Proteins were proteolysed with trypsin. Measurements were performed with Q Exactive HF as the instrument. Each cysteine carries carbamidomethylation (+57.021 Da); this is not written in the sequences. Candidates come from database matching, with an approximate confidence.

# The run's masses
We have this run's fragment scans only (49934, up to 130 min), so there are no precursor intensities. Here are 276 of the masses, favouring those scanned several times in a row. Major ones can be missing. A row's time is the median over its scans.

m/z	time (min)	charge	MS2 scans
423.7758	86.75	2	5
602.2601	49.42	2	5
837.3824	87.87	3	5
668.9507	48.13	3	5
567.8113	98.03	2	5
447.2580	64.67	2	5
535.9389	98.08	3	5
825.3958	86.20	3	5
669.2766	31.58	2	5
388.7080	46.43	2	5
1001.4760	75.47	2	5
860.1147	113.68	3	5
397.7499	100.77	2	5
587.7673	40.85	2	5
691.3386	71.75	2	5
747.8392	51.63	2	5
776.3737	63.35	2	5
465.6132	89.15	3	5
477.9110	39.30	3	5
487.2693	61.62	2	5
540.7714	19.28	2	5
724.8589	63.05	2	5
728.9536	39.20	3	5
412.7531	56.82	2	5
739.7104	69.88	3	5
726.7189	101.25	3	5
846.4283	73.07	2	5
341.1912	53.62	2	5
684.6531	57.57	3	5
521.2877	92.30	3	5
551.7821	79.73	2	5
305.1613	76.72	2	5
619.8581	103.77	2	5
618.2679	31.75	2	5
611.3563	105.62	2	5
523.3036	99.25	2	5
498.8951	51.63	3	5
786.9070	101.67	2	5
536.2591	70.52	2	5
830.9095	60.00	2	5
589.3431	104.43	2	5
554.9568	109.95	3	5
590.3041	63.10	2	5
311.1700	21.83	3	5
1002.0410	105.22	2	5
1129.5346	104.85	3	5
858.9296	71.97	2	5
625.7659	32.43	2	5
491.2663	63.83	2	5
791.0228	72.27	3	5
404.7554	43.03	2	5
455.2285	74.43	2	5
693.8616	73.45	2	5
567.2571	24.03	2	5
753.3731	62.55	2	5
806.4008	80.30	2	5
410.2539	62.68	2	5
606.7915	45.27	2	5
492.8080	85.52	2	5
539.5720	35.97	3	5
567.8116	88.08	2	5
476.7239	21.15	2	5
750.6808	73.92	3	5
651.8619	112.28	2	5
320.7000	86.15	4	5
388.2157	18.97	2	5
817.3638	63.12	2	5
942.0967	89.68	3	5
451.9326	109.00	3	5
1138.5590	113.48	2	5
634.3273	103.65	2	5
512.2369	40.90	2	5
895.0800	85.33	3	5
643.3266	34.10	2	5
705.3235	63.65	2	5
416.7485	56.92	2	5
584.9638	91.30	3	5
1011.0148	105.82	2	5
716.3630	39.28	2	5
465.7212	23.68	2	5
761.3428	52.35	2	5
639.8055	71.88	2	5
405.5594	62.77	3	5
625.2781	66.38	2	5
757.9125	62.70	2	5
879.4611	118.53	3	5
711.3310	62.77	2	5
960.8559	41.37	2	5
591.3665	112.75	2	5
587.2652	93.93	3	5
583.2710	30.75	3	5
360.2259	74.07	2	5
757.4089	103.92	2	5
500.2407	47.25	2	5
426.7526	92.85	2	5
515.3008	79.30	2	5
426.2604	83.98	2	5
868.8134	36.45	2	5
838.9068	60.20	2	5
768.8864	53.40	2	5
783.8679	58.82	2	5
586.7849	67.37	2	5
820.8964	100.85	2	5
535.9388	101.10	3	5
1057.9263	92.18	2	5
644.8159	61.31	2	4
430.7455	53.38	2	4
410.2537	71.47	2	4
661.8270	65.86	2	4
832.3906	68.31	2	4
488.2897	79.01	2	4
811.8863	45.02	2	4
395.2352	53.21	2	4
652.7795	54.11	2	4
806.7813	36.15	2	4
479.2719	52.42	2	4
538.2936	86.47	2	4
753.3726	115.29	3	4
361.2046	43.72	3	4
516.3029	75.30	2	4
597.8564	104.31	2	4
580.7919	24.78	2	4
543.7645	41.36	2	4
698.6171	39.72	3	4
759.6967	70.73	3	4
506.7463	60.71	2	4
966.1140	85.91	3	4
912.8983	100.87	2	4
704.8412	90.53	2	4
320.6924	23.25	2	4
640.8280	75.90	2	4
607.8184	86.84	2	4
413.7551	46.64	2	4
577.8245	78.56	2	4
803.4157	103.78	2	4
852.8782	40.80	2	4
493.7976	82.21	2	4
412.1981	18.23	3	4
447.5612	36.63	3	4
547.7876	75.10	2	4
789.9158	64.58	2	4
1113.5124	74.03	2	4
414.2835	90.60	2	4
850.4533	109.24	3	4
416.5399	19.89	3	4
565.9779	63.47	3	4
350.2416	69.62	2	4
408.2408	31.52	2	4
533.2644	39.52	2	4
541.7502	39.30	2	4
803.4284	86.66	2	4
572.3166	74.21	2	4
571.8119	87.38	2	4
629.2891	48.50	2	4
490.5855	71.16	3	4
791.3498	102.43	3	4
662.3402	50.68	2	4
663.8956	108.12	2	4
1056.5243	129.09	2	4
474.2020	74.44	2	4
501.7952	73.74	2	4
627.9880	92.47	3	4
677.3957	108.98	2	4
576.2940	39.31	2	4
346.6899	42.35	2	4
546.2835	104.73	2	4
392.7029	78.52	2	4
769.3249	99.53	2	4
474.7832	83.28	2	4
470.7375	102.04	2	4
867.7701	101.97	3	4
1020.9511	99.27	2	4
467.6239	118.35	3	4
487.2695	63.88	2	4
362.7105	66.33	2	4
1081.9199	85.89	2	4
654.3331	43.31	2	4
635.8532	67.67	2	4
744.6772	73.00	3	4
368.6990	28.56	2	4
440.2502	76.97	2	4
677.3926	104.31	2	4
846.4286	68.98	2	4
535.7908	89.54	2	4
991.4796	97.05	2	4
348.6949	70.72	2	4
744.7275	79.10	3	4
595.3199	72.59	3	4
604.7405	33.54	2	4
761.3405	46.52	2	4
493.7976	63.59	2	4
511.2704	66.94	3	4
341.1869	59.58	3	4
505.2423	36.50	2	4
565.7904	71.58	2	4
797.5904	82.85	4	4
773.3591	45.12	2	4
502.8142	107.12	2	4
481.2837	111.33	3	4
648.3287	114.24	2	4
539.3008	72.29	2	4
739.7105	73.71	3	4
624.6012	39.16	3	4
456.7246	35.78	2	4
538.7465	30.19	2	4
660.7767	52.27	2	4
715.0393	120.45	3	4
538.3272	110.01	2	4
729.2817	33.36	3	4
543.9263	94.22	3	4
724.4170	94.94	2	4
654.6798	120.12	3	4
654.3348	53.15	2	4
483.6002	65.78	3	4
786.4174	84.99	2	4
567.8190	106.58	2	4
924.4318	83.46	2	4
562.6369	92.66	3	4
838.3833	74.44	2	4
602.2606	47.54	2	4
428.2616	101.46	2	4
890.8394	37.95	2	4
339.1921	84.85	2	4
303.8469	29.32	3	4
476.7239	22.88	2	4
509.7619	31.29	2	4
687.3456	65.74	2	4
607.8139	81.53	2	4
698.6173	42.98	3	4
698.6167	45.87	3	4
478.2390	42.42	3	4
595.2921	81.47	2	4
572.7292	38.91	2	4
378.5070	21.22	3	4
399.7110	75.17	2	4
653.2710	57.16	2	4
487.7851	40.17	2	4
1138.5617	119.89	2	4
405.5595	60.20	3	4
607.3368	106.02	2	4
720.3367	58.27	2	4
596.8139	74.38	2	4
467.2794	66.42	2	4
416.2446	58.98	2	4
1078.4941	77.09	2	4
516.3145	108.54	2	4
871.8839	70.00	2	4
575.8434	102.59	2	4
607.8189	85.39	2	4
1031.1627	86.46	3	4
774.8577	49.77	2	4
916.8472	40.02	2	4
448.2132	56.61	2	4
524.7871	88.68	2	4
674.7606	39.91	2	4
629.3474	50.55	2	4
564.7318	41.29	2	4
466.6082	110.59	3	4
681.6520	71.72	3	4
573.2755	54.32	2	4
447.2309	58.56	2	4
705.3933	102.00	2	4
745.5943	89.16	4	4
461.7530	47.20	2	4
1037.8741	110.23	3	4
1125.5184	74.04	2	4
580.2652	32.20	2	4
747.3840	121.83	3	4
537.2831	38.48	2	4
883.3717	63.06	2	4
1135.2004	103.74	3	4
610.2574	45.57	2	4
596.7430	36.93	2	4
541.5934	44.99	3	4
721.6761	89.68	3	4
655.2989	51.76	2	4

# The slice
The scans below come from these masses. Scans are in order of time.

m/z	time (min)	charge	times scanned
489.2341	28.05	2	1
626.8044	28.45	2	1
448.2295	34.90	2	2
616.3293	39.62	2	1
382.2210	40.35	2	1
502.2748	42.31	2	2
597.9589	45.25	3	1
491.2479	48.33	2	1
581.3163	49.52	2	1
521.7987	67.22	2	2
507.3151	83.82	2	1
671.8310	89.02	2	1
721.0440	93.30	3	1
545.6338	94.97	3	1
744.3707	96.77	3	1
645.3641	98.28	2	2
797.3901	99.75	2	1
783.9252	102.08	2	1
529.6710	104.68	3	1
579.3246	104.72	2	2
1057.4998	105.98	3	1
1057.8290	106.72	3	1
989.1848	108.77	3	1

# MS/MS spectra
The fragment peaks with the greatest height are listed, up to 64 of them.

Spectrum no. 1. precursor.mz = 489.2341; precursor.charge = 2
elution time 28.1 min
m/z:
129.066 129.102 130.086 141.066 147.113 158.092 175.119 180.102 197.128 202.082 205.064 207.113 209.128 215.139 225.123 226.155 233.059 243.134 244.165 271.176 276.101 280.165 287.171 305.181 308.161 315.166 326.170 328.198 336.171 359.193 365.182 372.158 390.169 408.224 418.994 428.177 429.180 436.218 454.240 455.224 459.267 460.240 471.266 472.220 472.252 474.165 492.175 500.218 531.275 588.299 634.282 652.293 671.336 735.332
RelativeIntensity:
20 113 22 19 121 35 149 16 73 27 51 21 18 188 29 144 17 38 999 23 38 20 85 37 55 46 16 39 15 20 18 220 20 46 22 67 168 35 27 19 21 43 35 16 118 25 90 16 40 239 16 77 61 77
Leading candidate: ELM[+15.9949]GATDPK [99%]
Fragment assignments:
* 147.113 = y1
* 244.165 = y2
* 359.193 = y3
* 460.240 = y4
* 531.275 = y5
* 588.299 = y6
* 735.332 = y7
* 243.134 = b2
* 390.169 = b3
* 129.102 = y1-H2O
* 130.086 = y1-NH3
* 226.155 = y2-H2O
* 671.336 = y7-CH4SO
* 225.123 = b2-H2O
* 326.170 = b3-CH4SO
* 372.158 = b3-H2O
* 429.180 = b4-H2O
* 500.218 = b5-H2O
* 215.139 = a2
* 129.066 = int(GA)
* 205.064 = int(M[+15.9949]G)
* 276.101 = int(M[+15.9949]GA)

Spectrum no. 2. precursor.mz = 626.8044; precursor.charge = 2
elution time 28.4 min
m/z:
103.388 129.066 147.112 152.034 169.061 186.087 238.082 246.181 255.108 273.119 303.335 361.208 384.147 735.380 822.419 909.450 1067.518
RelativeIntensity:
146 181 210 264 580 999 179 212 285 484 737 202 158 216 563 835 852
Leading candidate: GQSASSSSTVDVK [99%]
Fragment assignments:
* 147.112 = y1
* 246.181 = y2
* 361.208 = y3
* 735.380 = y7
* 822.419 = y8
* 909.450 = y9
* 1067.518 = y11
* 186.087 = b2
* 273.119 = b3
* 169.061 = b2-NH3
* 255.108 = b3-H2O

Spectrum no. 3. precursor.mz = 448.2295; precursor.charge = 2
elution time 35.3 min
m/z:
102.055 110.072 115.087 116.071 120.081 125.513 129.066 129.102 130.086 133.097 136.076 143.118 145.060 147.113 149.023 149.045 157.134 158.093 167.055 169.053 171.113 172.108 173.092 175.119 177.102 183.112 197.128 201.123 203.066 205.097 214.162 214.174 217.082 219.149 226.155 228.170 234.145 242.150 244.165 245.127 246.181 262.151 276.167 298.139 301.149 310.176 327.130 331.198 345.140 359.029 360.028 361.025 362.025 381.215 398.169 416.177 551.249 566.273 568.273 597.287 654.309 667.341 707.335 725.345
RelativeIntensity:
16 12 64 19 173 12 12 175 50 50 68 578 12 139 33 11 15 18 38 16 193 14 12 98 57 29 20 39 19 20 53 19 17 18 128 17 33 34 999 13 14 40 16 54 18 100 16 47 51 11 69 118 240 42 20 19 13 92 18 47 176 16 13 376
Leading candidate: GLAGSEAYK [99%]
Fragment assignments:
* 147.113 = y1
* 310.176 = y2
* 381.215 = y3
* 597.287 = y5
* 654.309 = y6
* 725.345 = y7
* 171.113 = b2
* 242.150 = b3
* 129.102 = y1-H2O
* 130.086 = y1-NH3
* 707.335 = y7-H2O
* 568.273 = b7-H2O
* 143.118 = a2
* 345.140 = int(AGSE)
* 102.055 = E immonium
* 136.076 = Y immonium

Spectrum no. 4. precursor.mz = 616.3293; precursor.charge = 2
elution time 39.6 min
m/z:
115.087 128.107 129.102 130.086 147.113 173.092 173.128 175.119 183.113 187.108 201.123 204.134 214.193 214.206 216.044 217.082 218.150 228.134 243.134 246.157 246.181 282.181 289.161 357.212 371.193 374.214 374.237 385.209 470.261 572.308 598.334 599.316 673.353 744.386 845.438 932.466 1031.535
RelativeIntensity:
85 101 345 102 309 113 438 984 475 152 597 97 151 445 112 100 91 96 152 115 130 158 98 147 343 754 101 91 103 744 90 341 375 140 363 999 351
Leading candidate: VTVSTATPAGEAK [99%]
Fragment assignments:
* 147.113 = y1
* 218.150 = y2
* 572.308 = y6
* 673.353 = y7
* 744.386 = y8
* 845.438 = y9
* 932.466 = y10
* 1031.535 = y11
* 201.123 = b2
* 129.102 = y1-H2O
* 130.086 = y1-NH3
* 183.113 = b2-H2O
* 282.181 = b3-H2O
* 470.261 = b5-H2O
* 173.128 = a2
* 173.092 = int(TA)
* 187.108 = int(VS)
* 371.193 = int(TATP)

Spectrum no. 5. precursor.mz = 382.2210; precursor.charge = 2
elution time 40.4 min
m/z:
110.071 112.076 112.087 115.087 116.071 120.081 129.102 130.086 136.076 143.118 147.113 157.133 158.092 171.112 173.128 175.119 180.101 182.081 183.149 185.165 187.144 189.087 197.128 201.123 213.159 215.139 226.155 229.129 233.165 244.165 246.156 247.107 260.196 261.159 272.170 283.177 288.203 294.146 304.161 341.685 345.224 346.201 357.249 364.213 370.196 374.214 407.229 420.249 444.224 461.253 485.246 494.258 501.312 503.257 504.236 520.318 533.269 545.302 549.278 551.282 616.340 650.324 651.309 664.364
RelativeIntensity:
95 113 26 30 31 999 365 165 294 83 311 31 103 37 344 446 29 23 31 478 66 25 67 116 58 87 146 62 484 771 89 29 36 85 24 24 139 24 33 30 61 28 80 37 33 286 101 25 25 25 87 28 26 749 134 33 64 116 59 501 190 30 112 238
Leading candidate: VLGSYPK [99%]
Fragment assignments:
* 147.113 = y1
* 244.165 = y2
* 407.229 = y3
* 494.258 = y4
* 551.282 = y5
* 664.364 = y6
* 213.159 = b2
* 129.102 = y1-H2O
* 130.086 = y1-NH3
* 226.155 = y2-H2O
* 533.269 = y5-H2O
* 185.165 = a2
* 136.076 = Y immonium

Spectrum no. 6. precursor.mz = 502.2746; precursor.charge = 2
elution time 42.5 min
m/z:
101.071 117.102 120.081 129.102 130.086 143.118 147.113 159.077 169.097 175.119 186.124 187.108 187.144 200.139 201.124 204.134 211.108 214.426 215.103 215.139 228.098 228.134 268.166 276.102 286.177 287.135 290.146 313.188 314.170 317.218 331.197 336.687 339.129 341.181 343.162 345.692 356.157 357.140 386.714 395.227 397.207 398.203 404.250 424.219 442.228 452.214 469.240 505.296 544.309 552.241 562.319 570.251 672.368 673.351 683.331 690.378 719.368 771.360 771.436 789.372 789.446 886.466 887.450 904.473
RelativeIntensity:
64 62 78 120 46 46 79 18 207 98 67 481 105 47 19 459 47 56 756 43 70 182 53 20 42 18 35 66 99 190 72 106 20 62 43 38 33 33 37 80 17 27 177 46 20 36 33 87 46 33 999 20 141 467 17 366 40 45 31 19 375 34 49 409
Leading candidate: VDVQGTSIGK [99%]
Fragment assignments:
* 147.113 = y1
* 204.134 = y2
* 317.218 = y3
* 404.250 = y4
* 505.296 = y5
* 562.319 = y6
* 690.378 = y7
* 345.692 = y7 2+
* 789.446 = y8
* 395.227 = y8 2+
* 904.473 = y9
* 215.103 = b2
* 314.170 = b3
* 442.228 = b4
* 129.102 = y1-H2O
* 130.086 = y1-NH3
* 186.124 = y2-H2O
* 544.309 = y6-H2O
* 672.368 = y7-H2O
* 673.351 = y7-NH3
* 336.687 = y7-H2O 2+
* 771.436 = y8-H2O
* 386.714 = y8-NH3 2+
* 886.466 = y9-H2O
* 887.450 = y9-NH3
* 424.219 = b4-H2O
* 187.108 = a2
* 286.177 = a3
* 159.077 = int(GT)
* 200.139 = int(VQ-CO)
* 201.124 = int(SI)
* 228.134 = int(VQ)
* 287.135 = int(QGT)
* 343.162 = int(DVQ)
* 101.071 = Q immonium

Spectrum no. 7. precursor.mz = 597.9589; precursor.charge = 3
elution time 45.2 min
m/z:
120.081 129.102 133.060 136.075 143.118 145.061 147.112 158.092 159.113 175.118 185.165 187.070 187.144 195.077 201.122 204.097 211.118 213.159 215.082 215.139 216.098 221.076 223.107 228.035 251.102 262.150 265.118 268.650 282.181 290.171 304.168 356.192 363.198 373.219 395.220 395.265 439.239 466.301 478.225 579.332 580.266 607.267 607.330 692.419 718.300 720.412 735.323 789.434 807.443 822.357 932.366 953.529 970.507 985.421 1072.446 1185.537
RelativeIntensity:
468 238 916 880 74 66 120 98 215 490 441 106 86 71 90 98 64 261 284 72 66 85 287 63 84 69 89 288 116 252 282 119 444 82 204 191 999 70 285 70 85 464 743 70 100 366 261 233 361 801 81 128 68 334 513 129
Leading candidate: ARPNPALSYSQEDTSR [99%]
Fragment assignments:
* 175.118 = y1
* 262.150 = y2
* 363.198 = y3
* 478.225 = y4
* 607.267 = y5
* 735.323 = y6
* 822.357 = y7
* 985.421 = y8
* 1072.446 = y9
* 1185.537 = y10
* 439.239 = b4
* 268.650 = b5 2+
* 607.330 = b6
* 304.168 = b6 2+
* 720.412 = b7
* 807.443 = b8
* 970.507 = b9
* 158.092 = y1-NH3
* 718.300 = y6-NH3
* 211.118 = b2-NH3
* 789.434 = b8-H2O
* 395.220 = b8-H2O 2+
* 579.332 = a6
* 692.419 = a7
* 201.122 = int(LS)
* 216.098 = int(SQ)
* 223.107 = int(SY-CO)
* 251.102 = int(SY)
* 282.181 = int(PAL)
* 136.075 = Y immonium

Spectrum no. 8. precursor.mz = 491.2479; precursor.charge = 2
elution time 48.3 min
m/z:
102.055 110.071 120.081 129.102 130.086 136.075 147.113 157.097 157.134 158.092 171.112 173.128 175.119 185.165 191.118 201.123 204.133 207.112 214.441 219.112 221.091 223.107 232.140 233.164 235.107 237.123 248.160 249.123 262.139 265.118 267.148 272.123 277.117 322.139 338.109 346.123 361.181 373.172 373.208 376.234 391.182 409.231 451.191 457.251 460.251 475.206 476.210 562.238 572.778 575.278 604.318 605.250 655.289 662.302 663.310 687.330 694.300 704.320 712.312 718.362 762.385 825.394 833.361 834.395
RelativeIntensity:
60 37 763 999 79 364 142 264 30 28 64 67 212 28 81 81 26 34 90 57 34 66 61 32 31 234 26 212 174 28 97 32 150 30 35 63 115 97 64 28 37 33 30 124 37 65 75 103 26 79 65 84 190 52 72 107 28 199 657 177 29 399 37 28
Leading candidate: GVLGYTEDK [99%]
Fragment assignments:
* 147.113 = y1
* 262.139 = y2
* 391.182 = y3
* 655.289 = y5
* 712.312 = y6
* 825.394 = y7
* 157.097 = b2
* 130.086 = y1-NH3
* 373.172 = y3-H2O
* 475.206 = y4-NH3
* 694.300 = y6-H2O
* 129.102 = a2
* 171.112 = int(LG)
* 221.091 = int(GY)
* 237.123 = int(YT-CO)
* 265.118 = int(YT)
* 322.139 = int(GYT)
* 346.123 = int(TED)
* 102.055 = E immonium
* 136.075 = Y immonium

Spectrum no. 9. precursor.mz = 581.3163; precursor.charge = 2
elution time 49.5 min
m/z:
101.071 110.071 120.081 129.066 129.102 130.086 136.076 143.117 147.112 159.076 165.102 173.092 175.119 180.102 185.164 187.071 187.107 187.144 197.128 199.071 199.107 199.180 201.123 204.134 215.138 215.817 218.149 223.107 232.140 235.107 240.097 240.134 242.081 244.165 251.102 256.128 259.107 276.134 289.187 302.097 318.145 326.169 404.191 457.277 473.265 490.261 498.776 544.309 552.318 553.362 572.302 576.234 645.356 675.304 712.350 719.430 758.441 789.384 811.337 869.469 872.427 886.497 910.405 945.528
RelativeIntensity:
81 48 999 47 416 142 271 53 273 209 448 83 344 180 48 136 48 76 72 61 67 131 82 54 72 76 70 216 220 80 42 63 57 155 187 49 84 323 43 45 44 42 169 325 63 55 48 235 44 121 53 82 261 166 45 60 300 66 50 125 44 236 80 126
Leading candidate: FQQLTSPAAAK [99%]
Fragment assignments:
* 147.112 = y1
* 218.149 = y2
* 289.187 = y3
* 457.277 = y5
* 544.309 = y6
* 645.356 = y7
* 758.441 = y8
* 886.497 = y9
* 276.134 = b2
* 404.191 = b3
* 129.102 = y1-H2O
* 130.086 = y1-NH3
* 201.123 = y2-NH3
* 869.469 = y9-NH3
* 498.776 = y10-H2O 2+
* 259.107 = b2-NH3
* 187.144 = int(LT-CO)
* 197.128 = int(LT-H2O)
* 215.138 = int(LT)
* 240.134 = int(PAA)
* 256.128 = int(SPA)
* 101.071 = Q immonium
* 120.081 = F immonium

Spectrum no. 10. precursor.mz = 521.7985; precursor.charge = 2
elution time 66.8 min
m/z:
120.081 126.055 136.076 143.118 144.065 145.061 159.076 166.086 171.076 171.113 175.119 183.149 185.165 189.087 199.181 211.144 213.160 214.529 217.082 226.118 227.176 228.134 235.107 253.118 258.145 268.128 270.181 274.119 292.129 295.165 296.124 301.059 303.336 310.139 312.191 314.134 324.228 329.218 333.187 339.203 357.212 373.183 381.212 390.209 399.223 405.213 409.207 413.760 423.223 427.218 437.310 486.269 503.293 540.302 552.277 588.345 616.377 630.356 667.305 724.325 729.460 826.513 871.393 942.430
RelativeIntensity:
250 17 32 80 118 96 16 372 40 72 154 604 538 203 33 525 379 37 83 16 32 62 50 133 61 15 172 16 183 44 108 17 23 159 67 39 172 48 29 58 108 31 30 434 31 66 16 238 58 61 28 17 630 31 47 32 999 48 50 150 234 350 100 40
Leading candidate: DTPIIIGSAR [99%]
Fragment assignments:
* 175.119 = y1
* 333.187 = y3
* 390.209 = y4
* 503.293 = y5
* 616.377 = y6
* 729.460 = y7
* 826.513 = y8
* 413.760 = y8 2+
* 217.082 = b2
* 314.134 = b3
* 427.218 = b4
* 540.302 = b5
* 373.183 = y4-NH3
* 486.269 = y5-NH3
* 296.124 = b3-H2O
* 409.207 = b4-H2O
* 189.087 = a2
* 399.223 = a4
* 143.118 = int(IG-CO)
* 145.061 = int(GS)
* 159.076 = int(SA)
* 171.113 = int(IG)
* 183.149 = int(PI-CO)
* 199.181 = int(II-CO)
* 211.144 = int(PI)
* 227.176 = int(II)
* 258.145 = int(IGS)
* 312.191 = int(TPI)
* 324.228 = int(PII)
* 437.310 = int(PIII)

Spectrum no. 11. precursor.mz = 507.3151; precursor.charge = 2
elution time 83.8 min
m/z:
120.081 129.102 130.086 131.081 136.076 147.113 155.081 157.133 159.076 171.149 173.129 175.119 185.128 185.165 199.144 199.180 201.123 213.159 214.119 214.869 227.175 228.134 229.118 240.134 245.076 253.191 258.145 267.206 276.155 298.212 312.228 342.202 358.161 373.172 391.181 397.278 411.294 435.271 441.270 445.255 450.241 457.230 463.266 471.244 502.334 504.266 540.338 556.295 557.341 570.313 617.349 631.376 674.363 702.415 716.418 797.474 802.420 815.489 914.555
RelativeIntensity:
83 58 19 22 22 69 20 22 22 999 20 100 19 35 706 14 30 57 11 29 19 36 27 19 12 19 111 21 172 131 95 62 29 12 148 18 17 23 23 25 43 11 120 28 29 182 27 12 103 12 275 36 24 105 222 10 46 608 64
Leading candidate: VVVVILDEK [99%]
Fragment assignments:
* 147.113 = y1
* 276.155 = y2
* 391.181 = y3
* 504.266 = y4
* 617.349 = y5
* 716.418 = y6
* 815.489 = y7
* 914.555 = y8
* 199.144 = b2
* 298.212 = b3
* 397.278 = b4
* 129.102 = y1-H2O
* 130.086 = y1-NH3
* 258.145 = y2-H2O
* 373.172 = y3-H2O
* 797.474 = y7-H2O
* 171.149 = a2
* 185.165 = int(VI-CO)
* 199.180 = int(IL-CO)
* 201.123 = int(LD-CO)
* 213.159 = int(VI)
* 227.175 = int(IL)
* 229.118 = int(LD)
* 245.076 = int(DE)
* 312.228 = int(VVI)
* 342.202 = int(ILD)
* 358.161 = int(LDE)
* 411.294 = int(VVVI)
* 441.270 = int(VILD)
* 471.244 = int(ILDE)

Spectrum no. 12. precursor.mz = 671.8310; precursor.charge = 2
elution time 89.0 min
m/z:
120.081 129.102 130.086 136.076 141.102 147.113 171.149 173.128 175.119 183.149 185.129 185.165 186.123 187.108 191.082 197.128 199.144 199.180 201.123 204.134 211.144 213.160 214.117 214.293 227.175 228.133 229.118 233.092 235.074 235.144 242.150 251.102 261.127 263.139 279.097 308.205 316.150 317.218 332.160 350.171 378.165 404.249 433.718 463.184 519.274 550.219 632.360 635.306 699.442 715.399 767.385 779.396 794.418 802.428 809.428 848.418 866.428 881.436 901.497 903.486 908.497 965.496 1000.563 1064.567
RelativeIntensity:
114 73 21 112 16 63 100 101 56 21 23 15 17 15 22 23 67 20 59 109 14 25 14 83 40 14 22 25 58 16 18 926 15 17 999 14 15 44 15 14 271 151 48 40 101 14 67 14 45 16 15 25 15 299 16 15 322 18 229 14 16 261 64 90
Leading candidate: DYVVSM[+15.9949]LDSLGK [99%]
Fragment assignments:
* 147.113 = y1
* 204.134 = y2
* 317.218 = y3
* 404.249 = y4
* 519.274 = y5
* 632.360 = y6
* 779.396 = y7
* 866.428 = y8
* 433.718 = y8 2+
* 965.496 = y9
* 1064.567 = y10
* 279.097 = b2
* 378.165 = b3
* 129.102 = y1-H2O
* 130.086 = y1-NH3
* 186.123 = y2-H2O
* 187.108 = y2-NH3
* 715.399 = y7-CH4SO
* 802.428 = y8-CH4SO
* 848.418 = y8-H2O
* 901.497 = y9-CH4SO
* 1000.563 = y10-CH4SO
* 251.102 = a2
* 350.171 = a3
* 171.149 = int(VV-CO)
* 173.128 = int(SL-CO)
* 199.144 = int(VV)
* 201.123 = int(SL)
* 229.118 = int(LD)
* 235.074 = int(SM[+15.9949])
* 235.144 = int(YV-CO)
* 261.127 = int(M[+15.9949]L)
* 263.139 = int(YV)
* 316.150 = int(LDS)
* 463.184 = int(SM[+15.9949]LD)
* 136.076 = Y immonium

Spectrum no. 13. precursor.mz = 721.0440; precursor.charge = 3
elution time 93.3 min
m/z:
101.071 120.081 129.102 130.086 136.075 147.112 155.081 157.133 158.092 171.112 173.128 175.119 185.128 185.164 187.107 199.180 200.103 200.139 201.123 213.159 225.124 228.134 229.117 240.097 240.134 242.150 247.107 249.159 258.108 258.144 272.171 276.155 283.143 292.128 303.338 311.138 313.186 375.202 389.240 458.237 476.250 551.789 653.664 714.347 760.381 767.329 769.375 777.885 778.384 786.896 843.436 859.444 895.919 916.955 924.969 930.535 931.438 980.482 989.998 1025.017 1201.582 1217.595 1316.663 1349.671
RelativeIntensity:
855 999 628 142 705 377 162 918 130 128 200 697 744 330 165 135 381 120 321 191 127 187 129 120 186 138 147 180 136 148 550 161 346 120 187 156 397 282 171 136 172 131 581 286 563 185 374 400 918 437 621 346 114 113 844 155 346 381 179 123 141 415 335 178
Leading candidate: LAQYIQQVDDKVNQELEK [99%]
Fragment assignments:
* 147.112 = y1
* 276.155 = y2
* 389.240 = y3
* 760.381 = y6
* 859.444 = y7
* 551.789 = y9 2+
* 1217.595 = y10
* 1316.663 = y11
* 786.896 = y13 2+
* 843.436 = y14 2+
* 924.969 = y15 2+
* 185.128 = b2
* 313.186 = b3
* 476.250 = b4
* 129.102 = y1-H2O
* 130.086 = y1-NH3
* 258.144 = y2-H2O
* 714.347 = y12-NH3 2+
* 777.885 = y13-H2O 2+
* 778.384 = y13-NH3 2+
* 980.482 = y16-NH3 2+
* 458.237 = b4-H2O
* 157.133 = a2
* 200.103 = int(AQ)
* 200.139 = int(QV-CO)
* 228.134 = int(QV)
* 240.097 = int(QE-H2O)
* 242.150 = int(IQ)
* 258.108 = int(QE)
* 292.128 = int(QY)
* 101.071 = Q immonium
* 136.075 = Y immonium

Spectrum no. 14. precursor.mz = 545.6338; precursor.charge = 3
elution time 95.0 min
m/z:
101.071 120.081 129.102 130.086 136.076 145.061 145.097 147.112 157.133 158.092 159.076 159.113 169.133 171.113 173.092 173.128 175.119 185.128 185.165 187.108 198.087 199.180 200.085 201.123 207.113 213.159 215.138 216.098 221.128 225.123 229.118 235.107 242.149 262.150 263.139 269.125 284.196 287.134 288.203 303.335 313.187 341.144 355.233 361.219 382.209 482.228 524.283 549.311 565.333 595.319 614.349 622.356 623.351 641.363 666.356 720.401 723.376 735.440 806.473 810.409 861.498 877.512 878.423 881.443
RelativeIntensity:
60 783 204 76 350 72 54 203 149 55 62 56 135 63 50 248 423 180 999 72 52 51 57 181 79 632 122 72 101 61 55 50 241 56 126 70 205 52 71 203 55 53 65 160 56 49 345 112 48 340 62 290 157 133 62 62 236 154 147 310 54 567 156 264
Leading candidate: LQLAQSLASGAAYVSR [99%]
Fragment assignments:
* 175.119 = y1
* 262.150 = y2
* 361.219 = y3
* 524.283 = y4
* 595.319 = y5
* 666.356 = y6
* 723.376 = y7
* 810.409 = y8
* 881.443 = y9
* 242.149 = b2
* 355.233 = b3
* 641.363 = b6
* 158.092 = y1-NH3
* 225.123 = b2-NH3
* 623.351 = b6-H2O
* 198.087 = int(ASG-H2O)
* 216.098 = int(ASG)
* 269.125 = int(AQS-H2O)
* 287.134 = int(AQS)
* 313.187 = int(QLA)
* 101.071 = Q immonium
* 136.076 = Y immonium

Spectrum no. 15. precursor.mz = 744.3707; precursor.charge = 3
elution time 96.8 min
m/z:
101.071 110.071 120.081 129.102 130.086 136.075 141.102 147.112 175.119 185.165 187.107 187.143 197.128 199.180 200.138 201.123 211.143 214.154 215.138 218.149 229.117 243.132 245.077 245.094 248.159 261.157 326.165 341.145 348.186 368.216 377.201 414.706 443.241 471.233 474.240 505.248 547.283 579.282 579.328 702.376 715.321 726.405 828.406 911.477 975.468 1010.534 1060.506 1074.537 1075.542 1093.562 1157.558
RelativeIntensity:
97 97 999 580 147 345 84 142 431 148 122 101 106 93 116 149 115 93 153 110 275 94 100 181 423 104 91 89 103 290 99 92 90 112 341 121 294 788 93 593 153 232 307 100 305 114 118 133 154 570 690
Leading candidate: YGHLPM[+15.9949]IFVPGGPM[+15.9949]PSGISNK [99%]
Fragment assignments:
* 147.112 = y1
* 261.157 = y2
* 348.186 = y3
* 702.376 = y7
* 1060.506 = y11
* 1157.558 = y12
* 579.282 = y12 2+
* 471.233 = b4
* 715.321 = b6
* 828.406 = b7
* 414.706 = b7 2+
* 975.468 = b8
* 1074.537 = b9
* 129.102 = y1-H2O
* 130.086 = y1-NH3
* 1093.562 = y12-CH4SO
* 547.283 = y12-CH4SO 2+
* 911.477 = b8-CH4SO
* 443.241 = a4
* 197.128 = int(VP)
* 201.123 = int(IS)
* 211.143 = int(LP)
* 245.094 = int(PM[+15.9949])
* 505.248 = int(PM[+15.9949]IF)
* 110.071 = H immonium
* 120.081 = F immonium
* 136.075 = Y immonium
* 1075.542 = b9 13C

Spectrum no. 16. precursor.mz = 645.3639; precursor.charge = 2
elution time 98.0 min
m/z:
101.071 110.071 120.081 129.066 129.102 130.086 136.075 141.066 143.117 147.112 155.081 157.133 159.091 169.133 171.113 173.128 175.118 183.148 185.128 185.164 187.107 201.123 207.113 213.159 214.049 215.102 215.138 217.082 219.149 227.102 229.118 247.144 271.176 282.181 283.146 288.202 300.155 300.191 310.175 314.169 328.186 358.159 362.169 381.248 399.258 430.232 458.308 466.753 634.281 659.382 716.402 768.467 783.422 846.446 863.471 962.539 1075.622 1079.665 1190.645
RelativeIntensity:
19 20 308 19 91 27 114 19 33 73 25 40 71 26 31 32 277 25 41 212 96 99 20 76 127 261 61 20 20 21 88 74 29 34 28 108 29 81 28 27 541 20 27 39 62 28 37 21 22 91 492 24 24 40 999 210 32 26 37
Leading candidate: VDLVFGSNAVLR [99%]
Fragment assignments:
* 175.118 = y1
* 288.202 = y2
* 458.308 = y4
* 659.382 = y6
* 716.402 = y7
* 863.471 = y8
* 962.539 = y9
* 1075.622 = y10
* 1190.645 = y11
* 215.102 = b2
* 328.186 = b3
* 271.176 = y2-NH3
* 846.446 = y8-NH3
* 310.175 = b3-H2O
* 187.107 = a2
* 300.191 = a3
* 143.117 = int(AV-CO)
* 171.113 = int(AV)
* 185.164 = int(LV-CO)
* 201.123 = int(DL-CO)
* 213.159 = int(LV)
* 219.149 = int(VF-CO)
* 229.118 = int(DL)
* 247.144 = int(VF)
* 120.081 = F immonium

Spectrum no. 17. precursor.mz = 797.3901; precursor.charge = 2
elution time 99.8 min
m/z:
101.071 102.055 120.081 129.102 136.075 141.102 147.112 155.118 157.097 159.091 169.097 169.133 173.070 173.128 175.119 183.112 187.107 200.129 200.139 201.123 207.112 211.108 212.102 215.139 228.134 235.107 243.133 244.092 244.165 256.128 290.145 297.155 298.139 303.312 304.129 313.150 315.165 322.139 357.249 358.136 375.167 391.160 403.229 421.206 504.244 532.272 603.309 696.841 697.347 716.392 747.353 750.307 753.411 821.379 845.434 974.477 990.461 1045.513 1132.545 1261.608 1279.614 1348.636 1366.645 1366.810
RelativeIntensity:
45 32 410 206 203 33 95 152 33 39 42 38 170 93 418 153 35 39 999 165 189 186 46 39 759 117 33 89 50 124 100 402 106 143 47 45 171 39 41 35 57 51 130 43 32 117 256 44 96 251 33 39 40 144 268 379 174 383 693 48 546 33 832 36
Leading candidate: NLSFSAEELAEIDR [99%]
Fragment assignments:
* 175.119 = y1
* 290.145 = y2
* 403.229 = y3
* 532.272 = y4
* 603.309 = y5
* 716.392 = y6
* 845.434 = y7
* 974.477 = y8
* 1045.513 = y9
* 1132.545 = y10
* 1279.614 = y11
* 1366.645 = y12
* 228.134 = b2
* 315.165 = b3
* 1261.608 = y11-H2O
* 1348.636 = y12-H2O
* 211.108 = b2-NH3
* 297.155 = b3-H2O
* 298.139 = b3-NH3
* 200.139 = a2
* 173.128 = int(LS-CO)
* 183.112 = int(LS-H2O)
* 201.123 = int(LS)
* 207.112 = int(SF-CO)
* 215.139 = int(EL-CO)
* 235.107 = int(SF)
* 243.133 = int(EL)
* 304.129 = int(SFS-H2O)
* 322.139 = int(SFS)
* 102.055 = E immonium
* 120.081 = F immonium

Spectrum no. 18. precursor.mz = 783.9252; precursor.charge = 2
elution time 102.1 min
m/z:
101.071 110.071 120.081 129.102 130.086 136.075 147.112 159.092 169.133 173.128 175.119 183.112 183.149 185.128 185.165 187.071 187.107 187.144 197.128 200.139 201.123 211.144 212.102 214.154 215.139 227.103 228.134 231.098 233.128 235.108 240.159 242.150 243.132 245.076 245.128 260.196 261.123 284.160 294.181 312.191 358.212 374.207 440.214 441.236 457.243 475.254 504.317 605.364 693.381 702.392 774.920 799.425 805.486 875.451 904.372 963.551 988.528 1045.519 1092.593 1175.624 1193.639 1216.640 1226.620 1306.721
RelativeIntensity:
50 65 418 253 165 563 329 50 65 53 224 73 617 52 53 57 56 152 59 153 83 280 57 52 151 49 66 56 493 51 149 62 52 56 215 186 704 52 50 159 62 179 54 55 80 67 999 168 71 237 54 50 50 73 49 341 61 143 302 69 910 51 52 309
Leading candidate: YPITEGTSLTPFLK [99%]
Fragment assignments:
* 147.112 = y1
* 260.196 = y2
* 504.317 = y4
* 605.364 = y5
* 805.486 = y7
* 963.551 = y9
* 1092.593 = y10
* 1193.639 = y11
* 1306.721 = y12
* 702.392 = y13 2+
* 261.123 = b2
* 374.207 = b3
* 475.254 = b4
* 129.102 = y1-H2O
* 130.086 = y1-NH3
* 1175.624 = y11-H2O
* 693.381 = y13-H2O 2+
* 457.243 = b4-H2O
* 1045.519 = b10-H2O
* 233.128 = a2
* 774.920 = precursor-H2O 2+
* 173.128 = int(SL-CO)
* 183.112 = int(SL-H2O)
* 183.149 = int(PI-CO)
* 187.071 = int(EG)
* 187.144 = int(IT-CO)
* 197.128 = int(IT-H2O)
* 201.123 = int(SL)
* 211.144 = int(PI)
* 215.139 = int(IT)
* 231.098 = int(TE)
* 245.128 = int(PF)
* 294.181 = int(PIT-H2O)
* 312.191 = int(PIT)
* 358.212 = int(PFL)
* 441.236 = int(PITE)
* 120.081 = F immonium
* 136.075 = Y immonium

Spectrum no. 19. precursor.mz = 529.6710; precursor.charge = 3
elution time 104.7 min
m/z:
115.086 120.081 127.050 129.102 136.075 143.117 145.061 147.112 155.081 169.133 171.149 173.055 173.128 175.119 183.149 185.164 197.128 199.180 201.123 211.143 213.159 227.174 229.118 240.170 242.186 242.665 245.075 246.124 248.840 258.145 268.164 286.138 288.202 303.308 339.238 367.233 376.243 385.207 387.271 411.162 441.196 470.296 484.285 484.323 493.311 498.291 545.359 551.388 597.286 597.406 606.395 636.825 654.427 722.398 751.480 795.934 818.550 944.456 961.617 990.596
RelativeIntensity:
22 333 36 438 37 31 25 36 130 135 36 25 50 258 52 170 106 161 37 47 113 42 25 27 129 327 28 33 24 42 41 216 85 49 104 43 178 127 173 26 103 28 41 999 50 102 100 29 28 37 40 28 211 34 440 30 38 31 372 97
Leading candidate: GDIVLKPLPGLPVIR [99%]
Fragment assignments:
* 175.119 = y1
* 288.202 = y2
* 387.271 = y3
* 484.323 = y4
* 242.665 = y4 2+
* 597.406 = y5
* 654.427 = y6
* 751.480 = y7
* 376.243 = y7 2+
* 961.617 = y9
* 545.359 = y10 2+
* 173.055 = b2
* 286.138 = b3
* 385.207 = b4
* 498.291 = b5
* 990.596 = b10
* 145.061 = a2
* 258.145 = a3
* 470.296 = a5
* 155.081 = int(PG)
* 169.133 = int(PV-CO)
* 183.149 = int(PL-CO)
* 185.164 = int(IV-CO)
* 197.128 = int(PV)
* 201.123 = int(DI-CO)
* 211.143 = int(PL)
* 213.159 = int(IV)
* 229.118 = int(DI)
* 242.186 = int(LK)
* 268.164 = int(LPG)
* 339.238 = int(LKP)
* 367.233 = int(GLPV)

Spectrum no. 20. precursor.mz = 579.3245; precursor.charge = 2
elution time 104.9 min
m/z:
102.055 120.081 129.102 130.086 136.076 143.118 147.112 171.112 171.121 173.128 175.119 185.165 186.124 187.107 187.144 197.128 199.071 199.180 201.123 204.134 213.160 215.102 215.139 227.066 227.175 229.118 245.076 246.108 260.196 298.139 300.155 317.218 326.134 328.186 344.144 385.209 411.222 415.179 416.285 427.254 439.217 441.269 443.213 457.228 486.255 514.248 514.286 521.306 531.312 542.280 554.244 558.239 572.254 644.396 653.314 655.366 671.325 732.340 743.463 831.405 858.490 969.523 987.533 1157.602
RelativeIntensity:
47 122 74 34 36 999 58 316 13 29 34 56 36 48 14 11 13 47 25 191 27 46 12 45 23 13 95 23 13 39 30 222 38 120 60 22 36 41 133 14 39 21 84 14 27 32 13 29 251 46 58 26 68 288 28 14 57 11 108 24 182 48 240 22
Leading candidate: GIEDVIDVLGK [99%]
Fragment assignments:
* 147.112 = y1
* 204.134 = y2
* 317.218 = y3
* 416.285 = y4
* 531.312 = y5
* 644.396 = y6
* 743.463 = y7
* 858.490 = y8
* 987.533 = y9
* 171.112 = b2
* 300.155 = b3
* 415.179 = b4
* 514.248 = b5
* 129.102 = y1-H2O
* 130.086 = y1-NH3
* 186.124 = y2-H2O
* 187.107 = y2-NH3
* 514.286 = y5-NH3
* 969.523 = y9-H2O
* 143.118 = a2
* 486.255 = a5
* 185.165 = int(VI-CO)
* 201.123 = int(ID-CO)
* 213.160 = int(VI)
* 215.102 = int(DV)
* 227.066 = int(ED-H2O)
* 229.118 = int(ID)
* 245.076 = int(ED)
* 326.134 = int(EDV-H2O)
* 328.186 = int(DVI)
* 344.144 = int(EDV)
* 385.209 = int(DVLG)
* 427.254 = int(VIDV)
* 441.269 = int(IDVL)
* 443.213 = int(DVID)
* 457.228 = int(IEDV)
* 102.055 = E immonium

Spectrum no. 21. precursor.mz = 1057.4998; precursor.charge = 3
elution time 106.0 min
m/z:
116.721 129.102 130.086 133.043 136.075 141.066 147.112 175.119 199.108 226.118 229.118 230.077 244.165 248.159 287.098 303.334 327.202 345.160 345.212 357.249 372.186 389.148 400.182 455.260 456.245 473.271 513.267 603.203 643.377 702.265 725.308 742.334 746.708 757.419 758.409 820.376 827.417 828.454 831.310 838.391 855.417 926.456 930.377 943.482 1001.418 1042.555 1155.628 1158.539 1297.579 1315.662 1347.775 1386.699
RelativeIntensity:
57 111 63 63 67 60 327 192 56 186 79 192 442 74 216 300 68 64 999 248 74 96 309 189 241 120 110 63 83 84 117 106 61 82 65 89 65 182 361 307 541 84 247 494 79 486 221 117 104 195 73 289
Leading candidate: NDGLIDNLPQGCCVEVACLVDANGIQPTK [99%]
Fragment assignments:
* 147.112 = y1
* 248.159 = y2
* 345.212 = y3
* 473.271 = y4
* 643.377 = y6
* 757.419 = y7
* 828.454 = y8
* 943.482 = y9
* 1042.555 = y10
* 1155.628 = y11
* 1315.662 = y12
* 1386.699 = y13
* 1158.539 = y21 2+
* 230.077 = b2
* 287.098 = b3
* 400.182 = b4
* 513.267 = b5
* 742.334 = b7
* 855.417 = b8
* 1297.579 = b12
* 129.102 = y1-H2O
* 130.086 = y1-NH3
* 327.202 = y3-H2O
* 455.260 = y4-H2O
* 456.245 = y4-NH3
* 926.456 = y9-NH3
* 725.308 = b7-NH3
* 838.391 = b8-NH3
* 372.186 = a4
* 199.108 = int(PT)
* 226.118 = int(PQ)
* 229.118 = int(ID)
* 345.160 = int(ACL)
* 389.148 = int(CVE)
* 603.203 = int(PQGCC)
* 702.265 = int(PQGCCV)
* 133.043 = C(cam) immonium

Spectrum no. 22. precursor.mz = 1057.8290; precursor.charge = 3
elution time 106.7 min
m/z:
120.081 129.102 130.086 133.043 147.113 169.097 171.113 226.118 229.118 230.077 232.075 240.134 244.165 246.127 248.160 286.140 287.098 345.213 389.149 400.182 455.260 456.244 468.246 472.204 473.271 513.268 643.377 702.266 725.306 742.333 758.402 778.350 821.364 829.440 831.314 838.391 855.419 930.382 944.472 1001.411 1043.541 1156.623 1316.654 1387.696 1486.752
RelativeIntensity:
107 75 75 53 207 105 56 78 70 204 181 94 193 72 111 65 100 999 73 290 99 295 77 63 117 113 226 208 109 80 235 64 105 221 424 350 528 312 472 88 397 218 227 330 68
Relative to scan 21, the neutral mass is about 0.99 Da heavier. The peaks in common include that scan's b5, b7, b8, y1, y2, y3, y4 and y6. Shifted by that mass: that scan's y7 to 758.402, y8 to 829.440, y9 to 944.472, y10 to 1043.541, y11 to 1156.623.
Leading candidate: NDGLIDNLPQGCCVEVACLVDAN[+0.9840]GIQPTK [99%]
Fragment assignments:
* 147.113 = y1
* 248.160 = y2
* 345.213 = y3
* 473.271 = y4
* 643.377 = y6
* 758.402 = y7
* 829.440 = y8
* 944.472 = y9
* 1043.541 = y10
* 1156.623 = y11
* 1316.654 = y12
* 1387.696 = y13
* 1486.752 = y14
* 230.077 = b2
* 287.098 = b3
* 400.182 = b4
* 513.268 = b5
* 742.333 = b7
* 855.419 = b8
* 129.102 = y1-H2O
* 130.086 = y1-NH3
* 455.260 = y4-H2O
* 456.244 = y4-NH3
* 725.306 = b7-NH3
* 838.391 = b8-NH3
* 171.113 = int(GL)
* 226.118 = int(PQ)
* 229.118 = int(ID)
* 232.075 = int(AC)
* 286.140 = int(DGL)
* 389.149 = int(CVE)
* 702.266 = int(PQGCCV)
* 133.043 = C(cam) immonium

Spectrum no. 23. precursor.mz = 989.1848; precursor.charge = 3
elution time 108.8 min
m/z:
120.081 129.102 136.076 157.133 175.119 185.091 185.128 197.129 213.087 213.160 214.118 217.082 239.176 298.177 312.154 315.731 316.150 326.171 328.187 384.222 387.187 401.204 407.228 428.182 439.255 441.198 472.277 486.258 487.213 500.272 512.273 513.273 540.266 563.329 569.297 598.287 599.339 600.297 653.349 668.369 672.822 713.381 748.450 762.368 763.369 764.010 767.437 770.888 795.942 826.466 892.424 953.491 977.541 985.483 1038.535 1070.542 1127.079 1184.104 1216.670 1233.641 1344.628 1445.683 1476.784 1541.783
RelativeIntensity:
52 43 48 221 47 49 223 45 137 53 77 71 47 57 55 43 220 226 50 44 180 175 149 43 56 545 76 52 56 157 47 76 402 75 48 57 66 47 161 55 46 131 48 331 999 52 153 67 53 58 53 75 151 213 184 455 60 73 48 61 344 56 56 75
Leading candidate: AITDVVNIGIGGSDLGPYM[+15.9949]VTEALRPYK [90%]
Fragment assignments:
* 407.228 = y3
* 563.329 = y4
* 977.541 = y8
* 770.888 = y13 2+
* 985.483 = y18 2+
* 1070.542 = y20 2+
* 1127.079 = y21 2+
* 1184.104 = y22 2+
* 1233.641 = y23 2+
* 185.128 = b2
* 401.204 = b4
* 500.272 = b5
* 599.339 = b6
* 713.381 = b7
* 826.466 = b8
* 129.102 = y1-H2O
* 1476.784 = y13-CH4SO
* 953.491 = y18-CH4SO 2+
* 1038.535 = y20-CH4SO 2+
* 157.133 = a2
* 472.277 = a5
* 316.150 = int(TDV)
* 384.222 = int(VNIG)
* 136.076 = Y immonium

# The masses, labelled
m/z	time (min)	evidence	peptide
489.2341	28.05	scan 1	ELM[+15.9949]GATDPK
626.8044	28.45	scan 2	GQSASSSSTVDVK
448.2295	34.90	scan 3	GLAGSEAYK
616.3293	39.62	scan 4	VTVSTATPAGEAK
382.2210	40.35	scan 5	VLGSYPK
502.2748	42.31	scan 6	VDVQGTSIGK
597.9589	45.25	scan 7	ARPNPALSYSQEDTSR
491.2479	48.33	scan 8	GVLGYTEDK
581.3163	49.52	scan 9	FQQLTSPAAAK
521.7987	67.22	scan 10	DTPIIIGSAR
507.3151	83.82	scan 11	VVVVILDEK
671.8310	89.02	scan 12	DYVVSM[+15.9949]LDSLGK
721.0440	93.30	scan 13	LAQYIQQVDDKVNQELEK
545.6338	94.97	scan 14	LQLAQSLASGAAYVSR
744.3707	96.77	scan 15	YGHLPM[+15.9949]IFVPGGPM[+15.9949]PSGISNK
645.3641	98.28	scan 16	VDLVFGSNAVLR
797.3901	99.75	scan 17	NLSFSAEELAEIDR
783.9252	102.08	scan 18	YPITEGTSLTPFLK
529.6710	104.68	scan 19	GDIVLKPLPGLPVIR
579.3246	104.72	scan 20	GIEDVIDVLGK
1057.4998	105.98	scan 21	NDGLIDNLPQGCCVEVACLVDANGIQPTK
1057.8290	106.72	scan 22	NDGLIDNLPQGCCVEVACLVDAN[+0.9840]GIQPTK
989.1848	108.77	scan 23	AITDVVNIGIGGSDLGPYM[+15.9949]VTEALRPYK